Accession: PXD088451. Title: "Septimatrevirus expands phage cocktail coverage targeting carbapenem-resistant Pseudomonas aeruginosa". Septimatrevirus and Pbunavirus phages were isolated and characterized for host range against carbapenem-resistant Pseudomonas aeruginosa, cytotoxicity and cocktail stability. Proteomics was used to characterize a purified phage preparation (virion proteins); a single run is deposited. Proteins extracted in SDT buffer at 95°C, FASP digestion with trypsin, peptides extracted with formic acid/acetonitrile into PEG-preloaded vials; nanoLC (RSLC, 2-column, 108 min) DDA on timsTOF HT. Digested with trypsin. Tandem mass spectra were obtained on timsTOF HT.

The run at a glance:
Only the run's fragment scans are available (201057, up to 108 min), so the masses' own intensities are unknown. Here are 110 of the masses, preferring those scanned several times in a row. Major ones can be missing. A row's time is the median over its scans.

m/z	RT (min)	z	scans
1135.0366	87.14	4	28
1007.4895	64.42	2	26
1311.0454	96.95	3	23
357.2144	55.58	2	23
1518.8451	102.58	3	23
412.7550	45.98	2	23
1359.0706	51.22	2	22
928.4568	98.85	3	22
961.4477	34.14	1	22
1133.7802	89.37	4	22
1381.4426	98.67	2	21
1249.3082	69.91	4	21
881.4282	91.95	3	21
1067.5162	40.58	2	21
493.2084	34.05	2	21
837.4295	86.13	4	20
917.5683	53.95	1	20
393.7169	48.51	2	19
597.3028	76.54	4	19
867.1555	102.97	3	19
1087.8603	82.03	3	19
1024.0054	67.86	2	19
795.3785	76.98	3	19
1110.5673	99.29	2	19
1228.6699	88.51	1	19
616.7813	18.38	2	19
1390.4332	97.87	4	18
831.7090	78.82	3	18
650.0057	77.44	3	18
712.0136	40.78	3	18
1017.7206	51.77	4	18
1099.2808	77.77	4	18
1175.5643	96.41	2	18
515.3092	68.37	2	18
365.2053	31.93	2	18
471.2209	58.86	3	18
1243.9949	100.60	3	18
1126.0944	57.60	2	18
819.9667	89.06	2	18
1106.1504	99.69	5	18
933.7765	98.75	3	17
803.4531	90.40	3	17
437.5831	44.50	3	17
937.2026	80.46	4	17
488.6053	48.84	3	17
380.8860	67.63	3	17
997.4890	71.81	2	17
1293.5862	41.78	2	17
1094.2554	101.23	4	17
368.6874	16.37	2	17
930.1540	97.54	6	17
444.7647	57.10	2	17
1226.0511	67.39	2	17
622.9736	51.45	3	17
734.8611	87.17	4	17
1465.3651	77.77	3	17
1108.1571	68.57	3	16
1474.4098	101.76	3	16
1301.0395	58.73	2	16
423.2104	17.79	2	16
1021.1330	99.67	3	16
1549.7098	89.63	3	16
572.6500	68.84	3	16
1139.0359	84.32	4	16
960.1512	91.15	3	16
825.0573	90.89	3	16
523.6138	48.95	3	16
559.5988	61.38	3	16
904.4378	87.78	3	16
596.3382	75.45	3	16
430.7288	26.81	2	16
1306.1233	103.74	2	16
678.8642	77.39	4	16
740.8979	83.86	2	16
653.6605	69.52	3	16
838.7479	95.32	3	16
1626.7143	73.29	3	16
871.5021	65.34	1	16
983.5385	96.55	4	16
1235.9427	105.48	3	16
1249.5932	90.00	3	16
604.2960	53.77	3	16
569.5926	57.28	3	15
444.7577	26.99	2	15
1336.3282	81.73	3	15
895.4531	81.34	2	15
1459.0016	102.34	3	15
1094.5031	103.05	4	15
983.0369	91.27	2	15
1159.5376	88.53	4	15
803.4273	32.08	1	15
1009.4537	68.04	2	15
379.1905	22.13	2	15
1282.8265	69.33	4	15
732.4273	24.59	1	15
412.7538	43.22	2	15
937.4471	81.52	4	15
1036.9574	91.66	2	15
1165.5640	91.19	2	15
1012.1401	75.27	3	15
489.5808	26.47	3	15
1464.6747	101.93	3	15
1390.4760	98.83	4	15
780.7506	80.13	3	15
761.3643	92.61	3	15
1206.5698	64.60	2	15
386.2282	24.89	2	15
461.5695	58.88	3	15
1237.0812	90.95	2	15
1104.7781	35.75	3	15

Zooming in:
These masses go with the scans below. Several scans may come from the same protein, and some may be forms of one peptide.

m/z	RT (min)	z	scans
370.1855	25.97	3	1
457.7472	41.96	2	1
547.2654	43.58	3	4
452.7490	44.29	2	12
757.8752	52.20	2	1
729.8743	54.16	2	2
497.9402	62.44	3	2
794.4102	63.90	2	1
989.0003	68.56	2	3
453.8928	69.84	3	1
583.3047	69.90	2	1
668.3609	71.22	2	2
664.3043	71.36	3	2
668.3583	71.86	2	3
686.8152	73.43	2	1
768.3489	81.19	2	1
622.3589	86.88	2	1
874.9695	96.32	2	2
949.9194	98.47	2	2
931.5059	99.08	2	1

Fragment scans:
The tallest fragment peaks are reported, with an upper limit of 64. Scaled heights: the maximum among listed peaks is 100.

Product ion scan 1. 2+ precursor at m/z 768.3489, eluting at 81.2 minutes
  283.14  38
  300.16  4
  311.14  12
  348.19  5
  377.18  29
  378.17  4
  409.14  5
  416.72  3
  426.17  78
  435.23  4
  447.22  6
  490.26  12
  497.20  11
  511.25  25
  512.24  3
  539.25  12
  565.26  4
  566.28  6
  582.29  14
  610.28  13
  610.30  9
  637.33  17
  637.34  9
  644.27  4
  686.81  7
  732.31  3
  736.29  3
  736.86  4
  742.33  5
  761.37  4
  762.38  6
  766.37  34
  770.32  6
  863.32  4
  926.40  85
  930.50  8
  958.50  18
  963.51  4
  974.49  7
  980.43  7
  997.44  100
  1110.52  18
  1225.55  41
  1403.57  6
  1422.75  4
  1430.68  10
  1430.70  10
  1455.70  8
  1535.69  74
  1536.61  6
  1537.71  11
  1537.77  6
Rank 1: YFDIAC[Carbamidomethyl]EFISDR
ID confidence: 99%
Protein: Uncharacterized protein (A0A6M4BD11, Pseudomonas phage Epa15)
Fragment matches:
y3+ +SDR: 377.18
y4+ +I: 490.26
y5+ +F: 637.33
y6+ +E: 766.37
y7+ +C[Carbamidomethyl]: 926.40
y8+ +A: 997.44
y9+ +I: 1110.52
y10+ +D: 1225.55
y11++ +F: 686.81
b2+ +YF: 311.14
b3+ +D: 426.17
b4+ +I: 539.25
b5+ +A: 610.28
b6+ +C[Carbamidomethyl]: 770.32
a2+: 283.14
a4+: 511.25
a5+: 582.29
precursor+: 1535.69
int DIA: 300.16
int FIS: 348.19
int FDIA: 447.22

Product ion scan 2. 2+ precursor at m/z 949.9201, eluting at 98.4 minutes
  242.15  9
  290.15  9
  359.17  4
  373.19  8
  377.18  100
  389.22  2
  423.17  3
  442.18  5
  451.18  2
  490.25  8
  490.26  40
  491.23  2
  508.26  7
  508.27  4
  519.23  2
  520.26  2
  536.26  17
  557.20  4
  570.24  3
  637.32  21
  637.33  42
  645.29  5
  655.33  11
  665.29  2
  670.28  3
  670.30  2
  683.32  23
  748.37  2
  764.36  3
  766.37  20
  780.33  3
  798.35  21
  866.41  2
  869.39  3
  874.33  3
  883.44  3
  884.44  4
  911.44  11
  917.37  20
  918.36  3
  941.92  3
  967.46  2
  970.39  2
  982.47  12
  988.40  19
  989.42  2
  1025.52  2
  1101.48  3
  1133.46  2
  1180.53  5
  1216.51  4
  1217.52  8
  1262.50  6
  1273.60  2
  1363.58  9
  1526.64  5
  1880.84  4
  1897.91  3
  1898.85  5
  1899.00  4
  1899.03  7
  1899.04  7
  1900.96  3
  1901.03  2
Relative to scan 1, this peptide measures about 363.14 Da heavier. Shared peaks include scan 1's y3+, y4+, y5+ and y6+. Shifted by that mass: scan 1's b6+ to 1133.46 (b9+ here).
Rank 1: LQMYFDIAC[Trioxidation]EFISDR
ID confidence: 90%
Protein: Uncharacterized protein (A0A6M4BD11, Pseudomonas phage Epa15)
Fragment matches:
y2+ +DR: 290.15
y3+ +S: 377.18
y4+ +I: 490.26
y5+ +F: 637.33
y6+ +E: 766.37
y7+ +C[Trioxidation]: 917.37
y8+ +A: 988.40
y9+ +I: 1101.48
y10+ +D: 1216.51
y11+ +F: 1363.58
y12+ +Y: 1526.64
b2+ +LQ: 242.15
b3+ +M: 373.19
b4+ +Y: 536.26
b5+ +F: 683.32
b6+ +D: 798.35
b7+ +I: 911.44
b8+ +A: 982.47
b9+ +C[Trioxidation]: 1133.46
b10+ +E: 1262.50
y3-H2O+: 359.17
y6-H2O+: 748.37
y8-H2O+: 970.39
b4-NH3+: 519.23
b6-H2O+: 780.33
a4+: 508.26
a5+: 655.33
a7+: 883.44
int MYF: 442.18
int MYFD: 557.20
int QMYF: 570.24

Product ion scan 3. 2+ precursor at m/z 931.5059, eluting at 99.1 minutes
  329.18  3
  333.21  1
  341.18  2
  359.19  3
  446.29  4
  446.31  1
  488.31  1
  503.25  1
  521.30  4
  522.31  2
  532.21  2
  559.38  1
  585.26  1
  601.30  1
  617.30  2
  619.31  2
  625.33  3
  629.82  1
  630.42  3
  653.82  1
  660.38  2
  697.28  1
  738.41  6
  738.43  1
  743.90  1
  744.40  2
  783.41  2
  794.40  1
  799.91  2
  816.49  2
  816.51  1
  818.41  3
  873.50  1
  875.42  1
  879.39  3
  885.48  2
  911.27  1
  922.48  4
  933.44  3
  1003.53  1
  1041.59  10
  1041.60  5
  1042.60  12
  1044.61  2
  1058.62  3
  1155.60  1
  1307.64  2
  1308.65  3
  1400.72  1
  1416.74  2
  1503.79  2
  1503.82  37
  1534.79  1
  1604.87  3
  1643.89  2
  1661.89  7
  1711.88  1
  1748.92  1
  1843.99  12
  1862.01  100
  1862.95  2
Rank 1: LSGTPYGQELWALLSVK
ID confidence: 99%
Protein: Uncharacterized protein (A0A6M4BD11, Pseudomonas phage Epa15)
Fragment matches:
y3+ +SVK: 333.21
y4+ +L: 446.29
y5+ +L: 559.38
y6+ +A: 630.42
y7+ +W: 816.49
y9+ +EL: 1058.62
y13+: 1503.82
y14+ +T: 1604.87
y15+ +G: 1661.89
y16+ +S: 1748.92
b4+: 359.19
b6+ +PY: 619.31
b9+ +GQE: 933.44
y9-NH3+: 1041.60
y9-NH3++: 521.30
y13-NH3++: 743.90
y15-H2O+: 1643.89
b4-H2O+: 341.18
b6-H2O+: 601.30
precursor-H2O++: 922.48
precursor+: 1862.01
y13-NH3++ M+1: 744.40

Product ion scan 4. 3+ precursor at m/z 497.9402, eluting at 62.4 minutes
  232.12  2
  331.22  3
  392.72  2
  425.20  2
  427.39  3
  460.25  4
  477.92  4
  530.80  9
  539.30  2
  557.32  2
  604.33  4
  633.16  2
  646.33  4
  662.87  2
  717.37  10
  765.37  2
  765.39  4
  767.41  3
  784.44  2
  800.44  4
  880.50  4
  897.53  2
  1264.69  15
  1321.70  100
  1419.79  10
Rank 1: AVGGFYIGGLPERR
ID confidence: 99%
Protein: Uncharacterized protein (A0A6M4BD11, Pseudomonas phage Epa15)
Fragment matches:
y2+ +RR: 331.22
y4+ +PE: 557.32
y7+ +GGL: 784.44
y7++: 392.72
y8+ +I: 897.53
y9++ +Y: 530.80
y10++ +F: 604.33
y11+ +G: 1264.69
y12+ +G: 1321.70
b8+: 765.39
y4-H2O+: 539.30
y7-NH3+: 767.41
y8-NH3+: 880.50

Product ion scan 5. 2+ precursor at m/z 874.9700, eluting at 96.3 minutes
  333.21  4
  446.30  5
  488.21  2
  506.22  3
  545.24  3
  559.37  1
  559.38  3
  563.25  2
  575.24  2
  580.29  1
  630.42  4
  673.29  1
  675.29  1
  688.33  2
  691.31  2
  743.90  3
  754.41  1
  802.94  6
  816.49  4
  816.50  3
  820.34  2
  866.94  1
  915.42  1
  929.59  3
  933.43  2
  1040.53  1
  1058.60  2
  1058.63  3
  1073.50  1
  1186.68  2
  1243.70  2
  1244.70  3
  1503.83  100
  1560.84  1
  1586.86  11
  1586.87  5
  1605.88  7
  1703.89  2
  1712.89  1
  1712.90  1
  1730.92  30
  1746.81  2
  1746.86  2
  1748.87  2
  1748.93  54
Relative to scan 3, the neutral mass is about 113.07 Da lighter. Recurring here: scan 3's y3+, y4+, y5+, y6+, y7+, y9+ and y13+.
Rank 1: SGTPYGQELWALLSVK
ID confidence: 99%
Protein: Uncharacterized protein (A0A6M4BD11, Pseudomonas phage Epa15)
Fragment matches:
y3+ +SVK: 333.21
y4+ +L: 446.30
y5+ +L: 559.38
y6+ +A: 630.42
y7+ +W: 816.49
y8+ +L: 929.59
y9+ +E: 1058.63
y10+ +Q: 1186.68
y11+ +G: 1243.70
y13+ +PY: 1503.83
y14++ +T: 802.94
b5+: 506.22
b6+ +G: 563.25
b7+ +Q: 691.31
b8+ +E: 820.34
b9+ +L: 933.43
y13-NH3++: 743.90
y14-H2O+: 1586.86
b5-H2O+: 488.21
b6-H2O+: 545.24
b7-H2O+: 673.29
b9-H2O+: 915.42
precursor+: 1748.93
int PYGQE: 575.24
int PYGQEL: 688.33
y11+ M+1: 1244.70

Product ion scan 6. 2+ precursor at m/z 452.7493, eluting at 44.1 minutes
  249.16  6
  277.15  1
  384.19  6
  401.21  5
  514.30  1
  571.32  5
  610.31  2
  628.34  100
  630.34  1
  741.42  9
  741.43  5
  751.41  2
Rank 1: YIGGLPER
ID confidence: 99%
Protein: Uncharacterized protein (A0A6M4BD11, Pseudomonas phage Epa15)
Fragment matches:
y3+ +PER: 401.21
y4+ +L: 514.30
y5+ +G: 571.32
y6+ +G: 628.34
y7+ +I: 741.42
b2+ +YI: 277.15
y3-NH3+: 384.19
a2+: 249.16

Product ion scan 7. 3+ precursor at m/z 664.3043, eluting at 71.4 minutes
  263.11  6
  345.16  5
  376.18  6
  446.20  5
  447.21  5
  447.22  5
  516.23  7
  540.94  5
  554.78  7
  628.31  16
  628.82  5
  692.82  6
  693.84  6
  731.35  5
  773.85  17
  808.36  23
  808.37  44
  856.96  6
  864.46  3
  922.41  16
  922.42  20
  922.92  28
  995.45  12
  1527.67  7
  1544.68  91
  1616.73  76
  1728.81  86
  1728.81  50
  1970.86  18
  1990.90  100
Rank 1: FDIAC[Carbamidomethyl]EFISDRDSPYR
ID confidence: 99%
Protein: Uncharacterized protein (A0A6M4BD11, Pseudomonas phage Epa15)
Fragment matches:
y8+: 995.45
y9++ +I: 554.78
y10++ +F: 628.31
y11++ +E: 692.82
y12+ +C[Carbamidomethyl]: 1544.68
y13++ +A: 808.37
y14+ +I: 1728.81
y15++ +D: 922.42
b2+ +FD: 263.11
b3+ +I: 376.18
b4+ +A: 447.22
y7-NH3++: 446.20
y12-NH3+: 1527.67
precursor+: 1990.90
y15++ M+1: 922.92

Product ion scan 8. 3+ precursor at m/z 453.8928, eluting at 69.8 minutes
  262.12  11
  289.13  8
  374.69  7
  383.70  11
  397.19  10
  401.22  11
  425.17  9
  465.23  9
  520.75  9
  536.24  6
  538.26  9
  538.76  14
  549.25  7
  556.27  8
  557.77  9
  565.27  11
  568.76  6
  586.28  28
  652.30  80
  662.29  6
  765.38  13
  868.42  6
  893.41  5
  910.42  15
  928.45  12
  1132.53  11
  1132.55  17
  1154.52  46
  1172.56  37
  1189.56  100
Against scan 4, the neutral mass is about 132.14 Da lighter. Recurring here: scan 4's b8+. Moved by the same mass: scan 4's y4+ to 425.17 (y3+ here), y7+ to 652.30 (y6+ here), y11+ to 1132.53 (y10+ here), y12+ to 1189.56 (y11+ here).
Rank 1: AVGGFYIGGLPER, carrying an aluminium ion in place of three protons (+23.958 Da) at an undetermined site
ID confidence: 90%
Protein: Uncharacterized protein (A0A6M4BD11, Pseudomonas phage Epa15)
Fragment matches:
y3+ +PE[Cation:Al]R: 425.17
y4+ +L: 538.26
y6+ +GG: 652.30
y8+ +YI: 928.45
y10+ +GF: 1132.53
y11+ +G: 1189.56
b8+: 765.38
y5-H2O++: 289.13
y8-H2O+: 910.42
y10-H2O++: 557.77
y11-H2O++: 586.28

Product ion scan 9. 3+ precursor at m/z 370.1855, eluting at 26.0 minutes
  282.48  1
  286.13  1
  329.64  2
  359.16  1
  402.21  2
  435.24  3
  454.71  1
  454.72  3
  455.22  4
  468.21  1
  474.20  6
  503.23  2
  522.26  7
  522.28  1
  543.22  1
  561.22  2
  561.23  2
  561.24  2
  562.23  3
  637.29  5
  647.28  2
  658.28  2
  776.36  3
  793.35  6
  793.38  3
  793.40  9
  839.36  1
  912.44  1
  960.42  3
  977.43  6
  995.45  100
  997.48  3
Rank 1: ISDRDSPYR
ID confidence: 99%
Protein: Uncharacterized protein (A0A6M4BD11, Pseudomonas phage Epa15)
Fragment matches:
y3+ +PYR: 435.24
y4+ +S: 522.26
y5+ +D: 637.29
y6+ +R: 793.40
y7++ +D: 454.71
y8+ +S: 995.45
y6-NH3+: 776.36
y8-H2O+: 977.43
b4-NH3+: 455.22
int SDR: 359.16

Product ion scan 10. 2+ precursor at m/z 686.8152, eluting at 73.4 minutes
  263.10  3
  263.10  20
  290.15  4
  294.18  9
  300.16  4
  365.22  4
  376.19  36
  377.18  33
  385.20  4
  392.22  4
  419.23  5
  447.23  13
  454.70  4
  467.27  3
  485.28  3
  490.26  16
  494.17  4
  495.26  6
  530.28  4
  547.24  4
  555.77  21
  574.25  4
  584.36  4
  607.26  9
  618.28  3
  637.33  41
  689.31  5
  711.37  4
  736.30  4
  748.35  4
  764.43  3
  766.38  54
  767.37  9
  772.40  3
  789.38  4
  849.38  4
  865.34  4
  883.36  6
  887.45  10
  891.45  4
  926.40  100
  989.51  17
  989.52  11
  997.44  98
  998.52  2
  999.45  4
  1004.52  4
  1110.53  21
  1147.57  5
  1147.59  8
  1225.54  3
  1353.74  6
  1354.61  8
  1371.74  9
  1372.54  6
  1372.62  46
Compared with scan 1, the neutral mass is about 163.07 Da lighter. Shared peaks include scan 1's y3+, y4+, y5+, y6+, y7+, y8+, y9+ and y10+. Shifted by that mass: scan 1's b3+ to 263.10 (b2+ here), b4+ to 376.19 (b3+ here), b5+ to 447.23 (b4+ here), b6+ to 607.26 (b5+ here).
Rank 1: FDIAC[Carbamidomethyl]EFISDR
ID confidence: 99%
Protein: Uncharacterized protein (A0A6M4BD11, Pseudomonas phage Epa15)
Fragment matches:
y2+ +DR: 290.15
y3+ +S: 377.18
y4+ +I: 490.26
y5+ +F: 637.33
y6+ +E: 766.38
y7+ +C[Carbamidomethyl]: 926.40
y8+ +A: 997.44
y9+ +I: 1110.53
y9++: 555.77
y10+ +D: 1225.54
b2+ +FD: 263.10
b3+ +I: 376.19
b4+ +A: 447.23
b5+ +C[Carbamidomethyl]: 607.26
b6+ +E: 736.30
b7+ +F: 883.36
y6-H2O+: 748.35
y7-H2O++: 454.70
y9-NH3++: 547.24
b7-H2O+: 865.34
a4+: 419.23
precursor+: 1372.62
int DIA: 300.16

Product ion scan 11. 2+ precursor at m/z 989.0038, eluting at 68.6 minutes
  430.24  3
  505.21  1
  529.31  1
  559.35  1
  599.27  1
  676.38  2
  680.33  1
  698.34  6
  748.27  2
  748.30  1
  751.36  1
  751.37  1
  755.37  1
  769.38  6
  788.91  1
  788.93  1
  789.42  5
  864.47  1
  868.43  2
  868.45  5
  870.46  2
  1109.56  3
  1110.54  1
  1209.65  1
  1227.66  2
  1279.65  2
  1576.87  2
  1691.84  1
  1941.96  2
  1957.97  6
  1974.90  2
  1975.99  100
Rank 1: GIDDPSLAVGSTSTFVSPAR
ID confidence: 90%
Fragment matches:
y4+: 430.24
y5+ +V: 529.31
y6+ +F: 676.38
y8+ +ST: 864.47
y11+ +GST: 1109.56
y13+ +AV: 1279.65
y16++ +PSL: 788.91
y17+ +D: 1691.84
b7+: 698.34
b8+ +A: 769.38
b9+ +V: 868.45
b7-H2O+: 680.33
b8-H2O+: 751.36

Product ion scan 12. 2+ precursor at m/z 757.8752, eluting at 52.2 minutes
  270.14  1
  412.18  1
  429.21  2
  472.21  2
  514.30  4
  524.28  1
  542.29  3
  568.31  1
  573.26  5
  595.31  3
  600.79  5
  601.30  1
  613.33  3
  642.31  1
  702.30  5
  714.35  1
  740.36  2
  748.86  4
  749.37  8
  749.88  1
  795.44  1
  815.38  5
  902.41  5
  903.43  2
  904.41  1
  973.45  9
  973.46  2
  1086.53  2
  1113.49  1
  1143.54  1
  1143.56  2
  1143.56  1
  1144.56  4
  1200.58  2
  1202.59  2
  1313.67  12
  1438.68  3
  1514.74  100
Rank 1: SNLGGLASLETHC[Carbamidomethyl]R
ID confidence: 99%
Fragment matches:
y3+ +HC[Carbamidomethyl]R: 472.21
y4+ +T: 573.26
y5+ +E: 702.30
y6+ +L: 815.38
y7+ +S: 902.41
y8+ +A: 973.45
y9+ +L: 1086.53
y10+ +G: 1143.56
y11+ +G: 1200.58
y11++: 600.79
y12+ +L: 1313.67
y13++ +N: 714.35
b5+: 429.21
b6+ +L: 542.29
b7+ +A: 613.33
b5-NH3+: 412.18
b6-H2O+: 524.28
b9-H2O+: 795.44
a6+: 514.30
precursor-H2O++: 748.86
precursor-NH3++: 749.37
precursor+: 1514.74

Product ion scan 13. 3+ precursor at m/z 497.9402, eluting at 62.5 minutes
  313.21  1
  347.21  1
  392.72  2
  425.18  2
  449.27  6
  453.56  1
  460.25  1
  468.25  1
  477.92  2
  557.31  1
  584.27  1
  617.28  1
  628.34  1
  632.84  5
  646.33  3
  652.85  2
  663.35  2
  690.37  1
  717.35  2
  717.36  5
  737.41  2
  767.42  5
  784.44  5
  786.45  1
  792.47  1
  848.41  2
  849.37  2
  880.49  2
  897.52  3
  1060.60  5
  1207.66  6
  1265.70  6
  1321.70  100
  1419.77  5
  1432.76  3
Same precursor as scan 4 and at about the same time. Recurring here: that scan's y4+, y7+, y7++, y8+ and y12+.
Rank 1: AVGGFYIGGLPERR
ID confidence: 99%
Protein: Uncharacterized protein (A0A6M4BD11, Pseudomonas phage Epa15)
Fragment matches:
y4+: 557.31
y7+ +GGL: 784.44
y7++: 392.72
y8+ +I: 897.52
y8++: 449.27
y9+ +Y: 1060.60
y10+ +F: 1207.66
y11++ +G: 632.84
y12+ +G: 1321.70
y7-NH3+: 767.42
y8-NH3+: 880.49
y12-NH3++: 652.85
int GGFY: 425.18

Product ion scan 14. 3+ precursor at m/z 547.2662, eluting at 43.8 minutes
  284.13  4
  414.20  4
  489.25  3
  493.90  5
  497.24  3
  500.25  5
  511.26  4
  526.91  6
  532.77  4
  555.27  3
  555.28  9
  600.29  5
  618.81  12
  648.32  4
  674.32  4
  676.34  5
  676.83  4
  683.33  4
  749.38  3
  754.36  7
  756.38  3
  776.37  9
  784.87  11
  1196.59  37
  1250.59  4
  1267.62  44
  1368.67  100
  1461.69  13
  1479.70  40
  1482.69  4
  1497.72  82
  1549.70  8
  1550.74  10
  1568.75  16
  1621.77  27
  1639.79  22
Rank 1: AAETASGYIQHHLQN
ID confidence: 99%
Fragment matches:
y4+: 511.26
y5+ +H: 648.32
y6+ +Q: 776.37
y9++ +GYI: 555.28
y10+ +S: 1196.59
y11+ +A: 1267.62
y12+ +T: 1368.67
y13+ +E: 1497.72
y14+ +A: 1568.75
y14++: 784.87
b14++: 754.36
y11-NH3+: 1250.59
y13-H2O+: 1479.70
y14-H2O+: 1550.74
precursor+: 1639.79

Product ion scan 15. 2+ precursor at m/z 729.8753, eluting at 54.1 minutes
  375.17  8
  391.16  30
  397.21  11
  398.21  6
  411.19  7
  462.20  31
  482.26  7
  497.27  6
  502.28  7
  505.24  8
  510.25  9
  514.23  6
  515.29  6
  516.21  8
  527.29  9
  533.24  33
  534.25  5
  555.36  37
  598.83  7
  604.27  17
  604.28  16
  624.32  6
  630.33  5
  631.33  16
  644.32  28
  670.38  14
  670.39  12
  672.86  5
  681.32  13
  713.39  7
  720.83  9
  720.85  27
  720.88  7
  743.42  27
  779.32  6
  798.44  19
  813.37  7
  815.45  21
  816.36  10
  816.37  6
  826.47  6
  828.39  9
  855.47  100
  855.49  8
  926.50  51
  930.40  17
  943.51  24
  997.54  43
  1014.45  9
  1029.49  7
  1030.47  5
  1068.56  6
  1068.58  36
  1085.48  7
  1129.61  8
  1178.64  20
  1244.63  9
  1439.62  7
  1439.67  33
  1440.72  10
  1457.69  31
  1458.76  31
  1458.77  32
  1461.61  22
Rank 1: DFQAAAGQDPVLAR
ID confidence: 99%
Fragment matches:
y5+: 555.36
y6+ +D: 670.38
y7+ +Q: 798.44
y8+ +G: 855.47
y9+ +A: 926.50
y10+ +A: 997.54
y11+ +A: 1068.58
y12++ +Q: 598.83
b3+ +DFQ: 391.16
b4+ +A: 462.20
b5+ +A: 533.24
b6+ +A: 604.27
y12-H2O+: 1178.64
b5-NH3+: 516.21
a5+: 505.24
Likely also present: QLADVNGDPWEGR, charge 2, m/z 728.85; its peaks: y5+ 644.32, b8+ 813.37, y7+ 816.36, y8+ 930.40

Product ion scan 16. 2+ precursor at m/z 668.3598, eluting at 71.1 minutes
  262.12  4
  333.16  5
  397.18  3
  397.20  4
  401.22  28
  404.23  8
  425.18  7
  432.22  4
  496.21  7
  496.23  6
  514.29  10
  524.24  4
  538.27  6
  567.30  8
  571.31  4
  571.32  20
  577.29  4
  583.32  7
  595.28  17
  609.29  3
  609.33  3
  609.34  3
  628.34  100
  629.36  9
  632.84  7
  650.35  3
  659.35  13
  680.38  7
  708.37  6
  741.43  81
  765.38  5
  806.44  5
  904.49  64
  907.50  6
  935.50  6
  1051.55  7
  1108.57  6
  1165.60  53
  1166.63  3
Against scan 8, the neutral mass is about 23.95 Da lighter. The peaks in common include that scan's b8+. Moved by the same mass: scan 8's y3+ to 401.22, y6+ to 628.34, y8+ to 904.49, y10+ to 1108.57, y11+ to 1165.60.
Rank 1: AVGGFYIGGLPER
ID confidence: 99%
Protein: Uncharacterized protein (A0A6M4BD11, Pseudomonas phage Epa15)
Fragment matches:
y3+ +PER: 401.22
y4+ +L: 514.29
y5+ +G: 571.32
y6+ +G: 628.34
y7+ +I: 741.43
y8+ +Y: 904.49
y9+ +F: 1051.55
y10+ +G: 1108.57
y11+ +G: 1165.60
y12++ +V: 632.84
b5+: 432.22
b6+ +Y: 595.28
b7+ +I: 708.37
b8+ +G: 765.38
b10+ +GL: 935.50
b6-H2O+: 577.29
a5+: 404.23
a7+: 680.38
a10+: 907.50
precursor-H2O++: 659.35
int GGF: 262.12
int GGFY: 425.18

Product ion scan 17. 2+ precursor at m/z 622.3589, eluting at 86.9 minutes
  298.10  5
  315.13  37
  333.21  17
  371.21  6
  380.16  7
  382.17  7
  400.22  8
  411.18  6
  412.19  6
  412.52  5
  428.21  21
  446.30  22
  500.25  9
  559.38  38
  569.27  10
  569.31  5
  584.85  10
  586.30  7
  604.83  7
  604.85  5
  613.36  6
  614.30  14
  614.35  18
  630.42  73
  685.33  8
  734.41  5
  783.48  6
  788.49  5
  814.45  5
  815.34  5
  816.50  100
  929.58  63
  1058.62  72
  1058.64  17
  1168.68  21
Relative to scan 5, this peptide measures about 505.22 Da lighter. Shared peaks include scan 5's y3+, y4+, y5+, y6+, y7+, y8+ and y9+. Shifted by that mass: that scan's b8+ to 315.13 (b3+ here), b9+ to 428.21 (b4+ here).
Rank 1: GQELWALLSVK
ID confidence: 99%
Protein: Uncharacterized protein (A0A6M4BD11, Pseudomonas phage Epa15)
Fragment matches:
y3+ +SVK: 333.21
y4+ +L: 446.30
y5+ +L: 559.38
y6+ +A: 630.42
y7+ +W: 816.50
y8+ +L: 929.58
y9+ +E: 1058.62
b3+ +GQE: 315.13
b4+ +L: 428.21
b5+ +W: 614.30
b6+ +A: 685.33
y10-H2O+: 1168.68
y10-H2O++: 584.85
b3-NH3+: 298.10
b4-NH3+: 411.18
a4+: 400.22
a5+: 586.30
precursor-H2O++: 613.36
int LWA: 371.21
int ELWA: 500.25

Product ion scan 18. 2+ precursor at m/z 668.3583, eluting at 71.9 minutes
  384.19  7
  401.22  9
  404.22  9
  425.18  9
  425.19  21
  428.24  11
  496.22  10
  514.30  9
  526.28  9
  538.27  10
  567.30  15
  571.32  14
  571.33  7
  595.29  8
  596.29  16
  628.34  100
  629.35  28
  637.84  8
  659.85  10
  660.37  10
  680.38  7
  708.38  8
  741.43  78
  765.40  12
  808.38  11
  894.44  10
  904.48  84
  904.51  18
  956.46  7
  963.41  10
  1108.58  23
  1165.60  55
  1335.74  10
The same precursor as scan 16. Shared peaks include that scan's y3+, y4+, y5+, y6+, y7+, y8+, y10+ and y11+.
Rank 1: AVGGFYIGGLPER
ID confidence: 99%
Protein: Uncharacterized protein (A0A6M4BD11, Pseudomonas phage Epa15)
Fragment matches:
y3+ +PER: 401.22
y4+ +L: 514.30
y5+ +G: 571.32
y6+ +G: 628.34
y7+ +I: 741.43
y8+ +Y: 904.48
y9++ +F: 526.28
y10+ +G: 1108.58
y11+ +G: 1165.60
b6+: 595.29
b7+ +I: 708.38
b8+ +G: 765.40
y3-NH3+: 384.19
a6+: 567.30
a7+: 680.38
precursor-NH3++: 659.85

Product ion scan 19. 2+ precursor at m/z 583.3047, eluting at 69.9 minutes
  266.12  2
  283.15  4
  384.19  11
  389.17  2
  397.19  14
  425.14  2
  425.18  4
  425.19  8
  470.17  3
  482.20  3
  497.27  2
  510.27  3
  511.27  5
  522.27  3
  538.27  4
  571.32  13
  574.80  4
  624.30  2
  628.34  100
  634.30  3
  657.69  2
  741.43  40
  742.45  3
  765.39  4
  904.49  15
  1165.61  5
Relative to scan 18, this peptide measures about 170.11 Da lighter. Shared peaks include that scan's y5+, y6+, y7+ and y8+. Shifted by that mass: scan 18's b6+ to 425.19 (b4+ here), b7+ to 538.27 (b5+ here).
Rank 1: GGFYIGGLPER
ID confidence: 99%
Protein: Uncharacterized protein (A0A6M4BD11, Pseudomonas phage Epa15)
Fragment matches:
y5+: 571.32
y6+ +G: 628.34
y7+ +I: 741.43
y8+ +Y: 904.49
b4+: 425.19
b5+ +I: 538.27
b8+ +GGL: 765.39
y3-NH3+: 384.19
y4-NH3+: 497.27
b7-H2O+: 634.30
a4+: 397.19
a5+: 510.27
precursor-NH3++: 574.80

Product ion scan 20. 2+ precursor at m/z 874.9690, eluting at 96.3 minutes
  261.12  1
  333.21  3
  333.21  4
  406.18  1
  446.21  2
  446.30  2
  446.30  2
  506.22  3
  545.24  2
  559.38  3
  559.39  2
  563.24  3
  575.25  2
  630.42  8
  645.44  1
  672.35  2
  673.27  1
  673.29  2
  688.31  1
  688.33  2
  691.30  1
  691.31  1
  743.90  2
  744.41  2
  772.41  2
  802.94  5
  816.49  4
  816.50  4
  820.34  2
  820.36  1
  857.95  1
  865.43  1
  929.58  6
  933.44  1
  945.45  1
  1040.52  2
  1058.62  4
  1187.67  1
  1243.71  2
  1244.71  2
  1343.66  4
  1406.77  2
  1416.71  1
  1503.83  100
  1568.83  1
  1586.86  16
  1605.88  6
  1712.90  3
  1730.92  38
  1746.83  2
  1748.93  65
The same precursor as scan 5 and at about the same time. Shared peaks include that scan's y5+, y6+, y7+, y8+, y9+, y11+, y13+ and y14++.
Rank 1: SGTPYGQELWALLSVK
ID confidence: 99%
Protein: Uncharacterized protein (A0A6M4BD11, Pseudomonas phage Epa15)
Fragment matches:
y3+ +SVK: 333.21
y4+ +L: 446.30
y5+ +L: 559.38
y6+ +A: 630.42
y7+ +W: 816.50
y8+ +L: 929.58
y9+ +E: 1058.62
y11+ +GQ: 1243.71
y12+ +Y: 1406.77
y13+ +P: 1503.83
y14++ +T: 802.94
b5+: 506.22
b6+ +G: 563.24
b7+ +Q: 691.30
b8+ +E: 820.34
b9+ +L: 933.44
b13+: 1416.71
y13-NH3++: 743.90
y14-H2O+: 1586.86
b6-H2O+: 545.24
b7-H2O+: 673.29
precursor+: 1748.93
int PY: 261.12
int PYGQ: 446.21
int PYGQEL: 688.33
y13-NH3++ M+1: 744.41
y11+ M+1: 1244.71

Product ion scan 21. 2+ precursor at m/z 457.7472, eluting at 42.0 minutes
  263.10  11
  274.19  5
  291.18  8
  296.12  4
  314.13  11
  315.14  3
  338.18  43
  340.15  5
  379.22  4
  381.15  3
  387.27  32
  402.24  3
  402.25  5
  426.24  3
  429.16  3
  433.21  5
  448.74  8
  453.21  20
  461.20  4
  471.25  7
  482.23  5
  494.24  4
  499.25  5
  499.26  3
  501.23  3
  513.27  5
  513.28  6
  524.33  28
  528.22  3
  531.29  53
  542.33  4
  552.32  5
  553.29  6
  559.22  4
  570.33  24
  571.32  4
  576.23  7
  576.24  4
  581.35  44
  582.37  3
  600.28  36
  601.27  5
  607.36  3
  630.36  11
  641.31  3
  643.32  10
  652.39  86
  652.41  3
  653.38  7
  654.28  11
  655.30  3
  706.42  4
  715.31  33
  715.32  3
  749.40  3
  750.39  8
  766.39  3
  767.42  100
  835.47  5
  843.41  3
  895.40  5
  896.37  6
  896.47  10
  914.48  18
Rank 1: FDAGHLVR
ID confidence: 99%
Fragment matches:
y2+ +VR: 274.19
y3+ +L: 387.27
y4+ +H: 524.33
y5+ +G: 581.35
y5++: 291.18
y6+ +A: 652.39
y7+ +D: 767.42
b2+ +FD: 263.10
b5+ +AGH: 528.22
b6+ +L: 641.31
y7-H2O+: 749.40
y7-NH3+: 750.39
precursor-H2O++: 448.74
int DAGH: 381.15

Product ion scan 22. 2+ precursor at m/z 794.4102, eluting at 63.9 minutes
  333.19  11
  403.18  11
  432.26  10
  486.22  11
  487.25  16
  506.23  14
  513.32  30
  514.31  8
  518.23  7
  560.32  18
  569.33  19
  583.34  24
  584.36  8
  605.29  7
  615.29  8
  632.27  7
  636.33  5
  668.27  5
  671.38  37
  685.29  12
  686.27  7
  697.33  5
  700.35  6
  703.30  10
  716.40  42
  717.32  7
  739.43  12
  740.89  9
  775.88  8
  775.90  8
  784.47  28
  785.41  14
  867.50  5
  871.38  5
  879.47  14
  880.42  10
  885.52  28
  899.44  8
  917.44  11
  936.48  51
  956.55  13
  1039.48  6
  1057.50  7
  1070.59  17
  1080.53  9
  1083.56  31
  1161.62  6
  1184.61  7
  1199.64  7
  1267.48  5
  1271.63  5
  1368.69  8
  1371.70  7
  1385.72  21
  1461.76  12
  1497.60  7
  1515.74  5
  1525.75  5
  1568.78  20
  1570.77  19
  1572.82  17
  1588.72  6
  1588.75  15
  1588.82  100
Rank 1: TTWENATLSAPQLR
ID confidence: 99%
Fragment matches:
y4+: 513.32
y5+ +A: 584.36
y6+ +S: 671.38
y7+ +L: 784.47
y8+ +T: 885.52
y9+ +A: 956.55
y10+ +N: 1070.59
y11+ +E: 1199.64
y12+ +W: 1385.72
b4+: 518.23
b5+ +N: 632.27
b6+ +A: 703.30
b8+ +TL: 917.44
y8-H2O+: 867.50
y12-NH3+: 1368.69
b6-H2O+: 685.29
b6-NH3+: 686.27
b8-H2O+: 899.44
b10-H2O+: 1057.50
precursor-H2O++: 785.41

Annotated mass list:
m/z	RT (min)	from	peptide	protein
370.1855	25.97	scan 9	ISDRDSPYR	Uncharacterized protein (A0A6M4BD11)
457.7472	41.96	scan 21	FDAGHLVR	-
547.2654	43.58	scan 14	AAETASGYIQHHLQN	-
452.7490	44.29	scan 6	YIGGLPER	Uncharacterized protein (A0A6M4BD11)
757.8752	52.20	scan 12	SNLGGLASLETHC[Carbamidomethyl]R	-
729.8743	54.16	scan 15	DFQAAAGQDPVLAR	-
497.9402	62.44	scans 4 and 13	AVGGFYIGGLPERR	Uncharacterized protein (A0A6M4BD11)
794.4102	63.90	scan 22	TTWENATLSAPQLR	-
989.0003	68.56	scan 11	GIDDPSLAVGSTSTFVSPAR	-
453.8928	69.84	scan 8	AVGGFYIGGLPER and an aluminium ion in place of three protons (+23.958 Da), position not fixed by the fragments	Uncharacterized protein (A0A6M4BD11)
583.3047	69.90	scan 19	GGFYIGGLPER	Uncharacterized protein (A0A6M4BD11)
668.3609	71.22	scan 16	AVGGFYIGGLPER	Uncharacterized protein (A0A6M4BD11)
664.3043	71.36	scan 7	FDIAC[Carbamidomethyl]EFISDRDSPYR	Uncharacterized protein (A0A6M4BD11)
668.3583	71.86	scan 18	AVGGFYIGGLPER	Uncharacterized protein (A0A6M4BD11)
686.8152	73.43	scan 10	FDIAC[Carbamidomethyl]EFISDR	Uncharacterized protein (A0A6M4BD11)
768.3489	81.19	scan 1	YFDIAC[Carbamidomethyl]EFISDR	Uncharacterized protein (A0A6M4BD11)
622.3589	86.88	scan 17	GQELWALLSVK	Uncharacterized protein (A0A6M4BD11)
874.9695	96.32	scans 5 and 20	SGTPYGQELWALLSVK	Uncharacterized protein (A0A6M4BD11)
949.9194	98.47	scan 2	LQMYFDIAC[Trioxidation]EFISDR	Uncharacterized protein (A0A6M4BD11)
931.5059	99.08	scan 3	LSGTPYGQELWALLSVK	Uncharacterized protein (A0A6M4BD11)

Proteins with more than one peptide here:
- Scans 1, 2, 3, 4, 5, 6, 7, 8, 9, 10, 13, 16, 17, 18, 19 and 20: 12 peptides of Uncharacterized protein (A0A6M4BD11, Pseudomonas phage Epa15). These scans cover residues 27-46 and 115-145 of its 155 residues.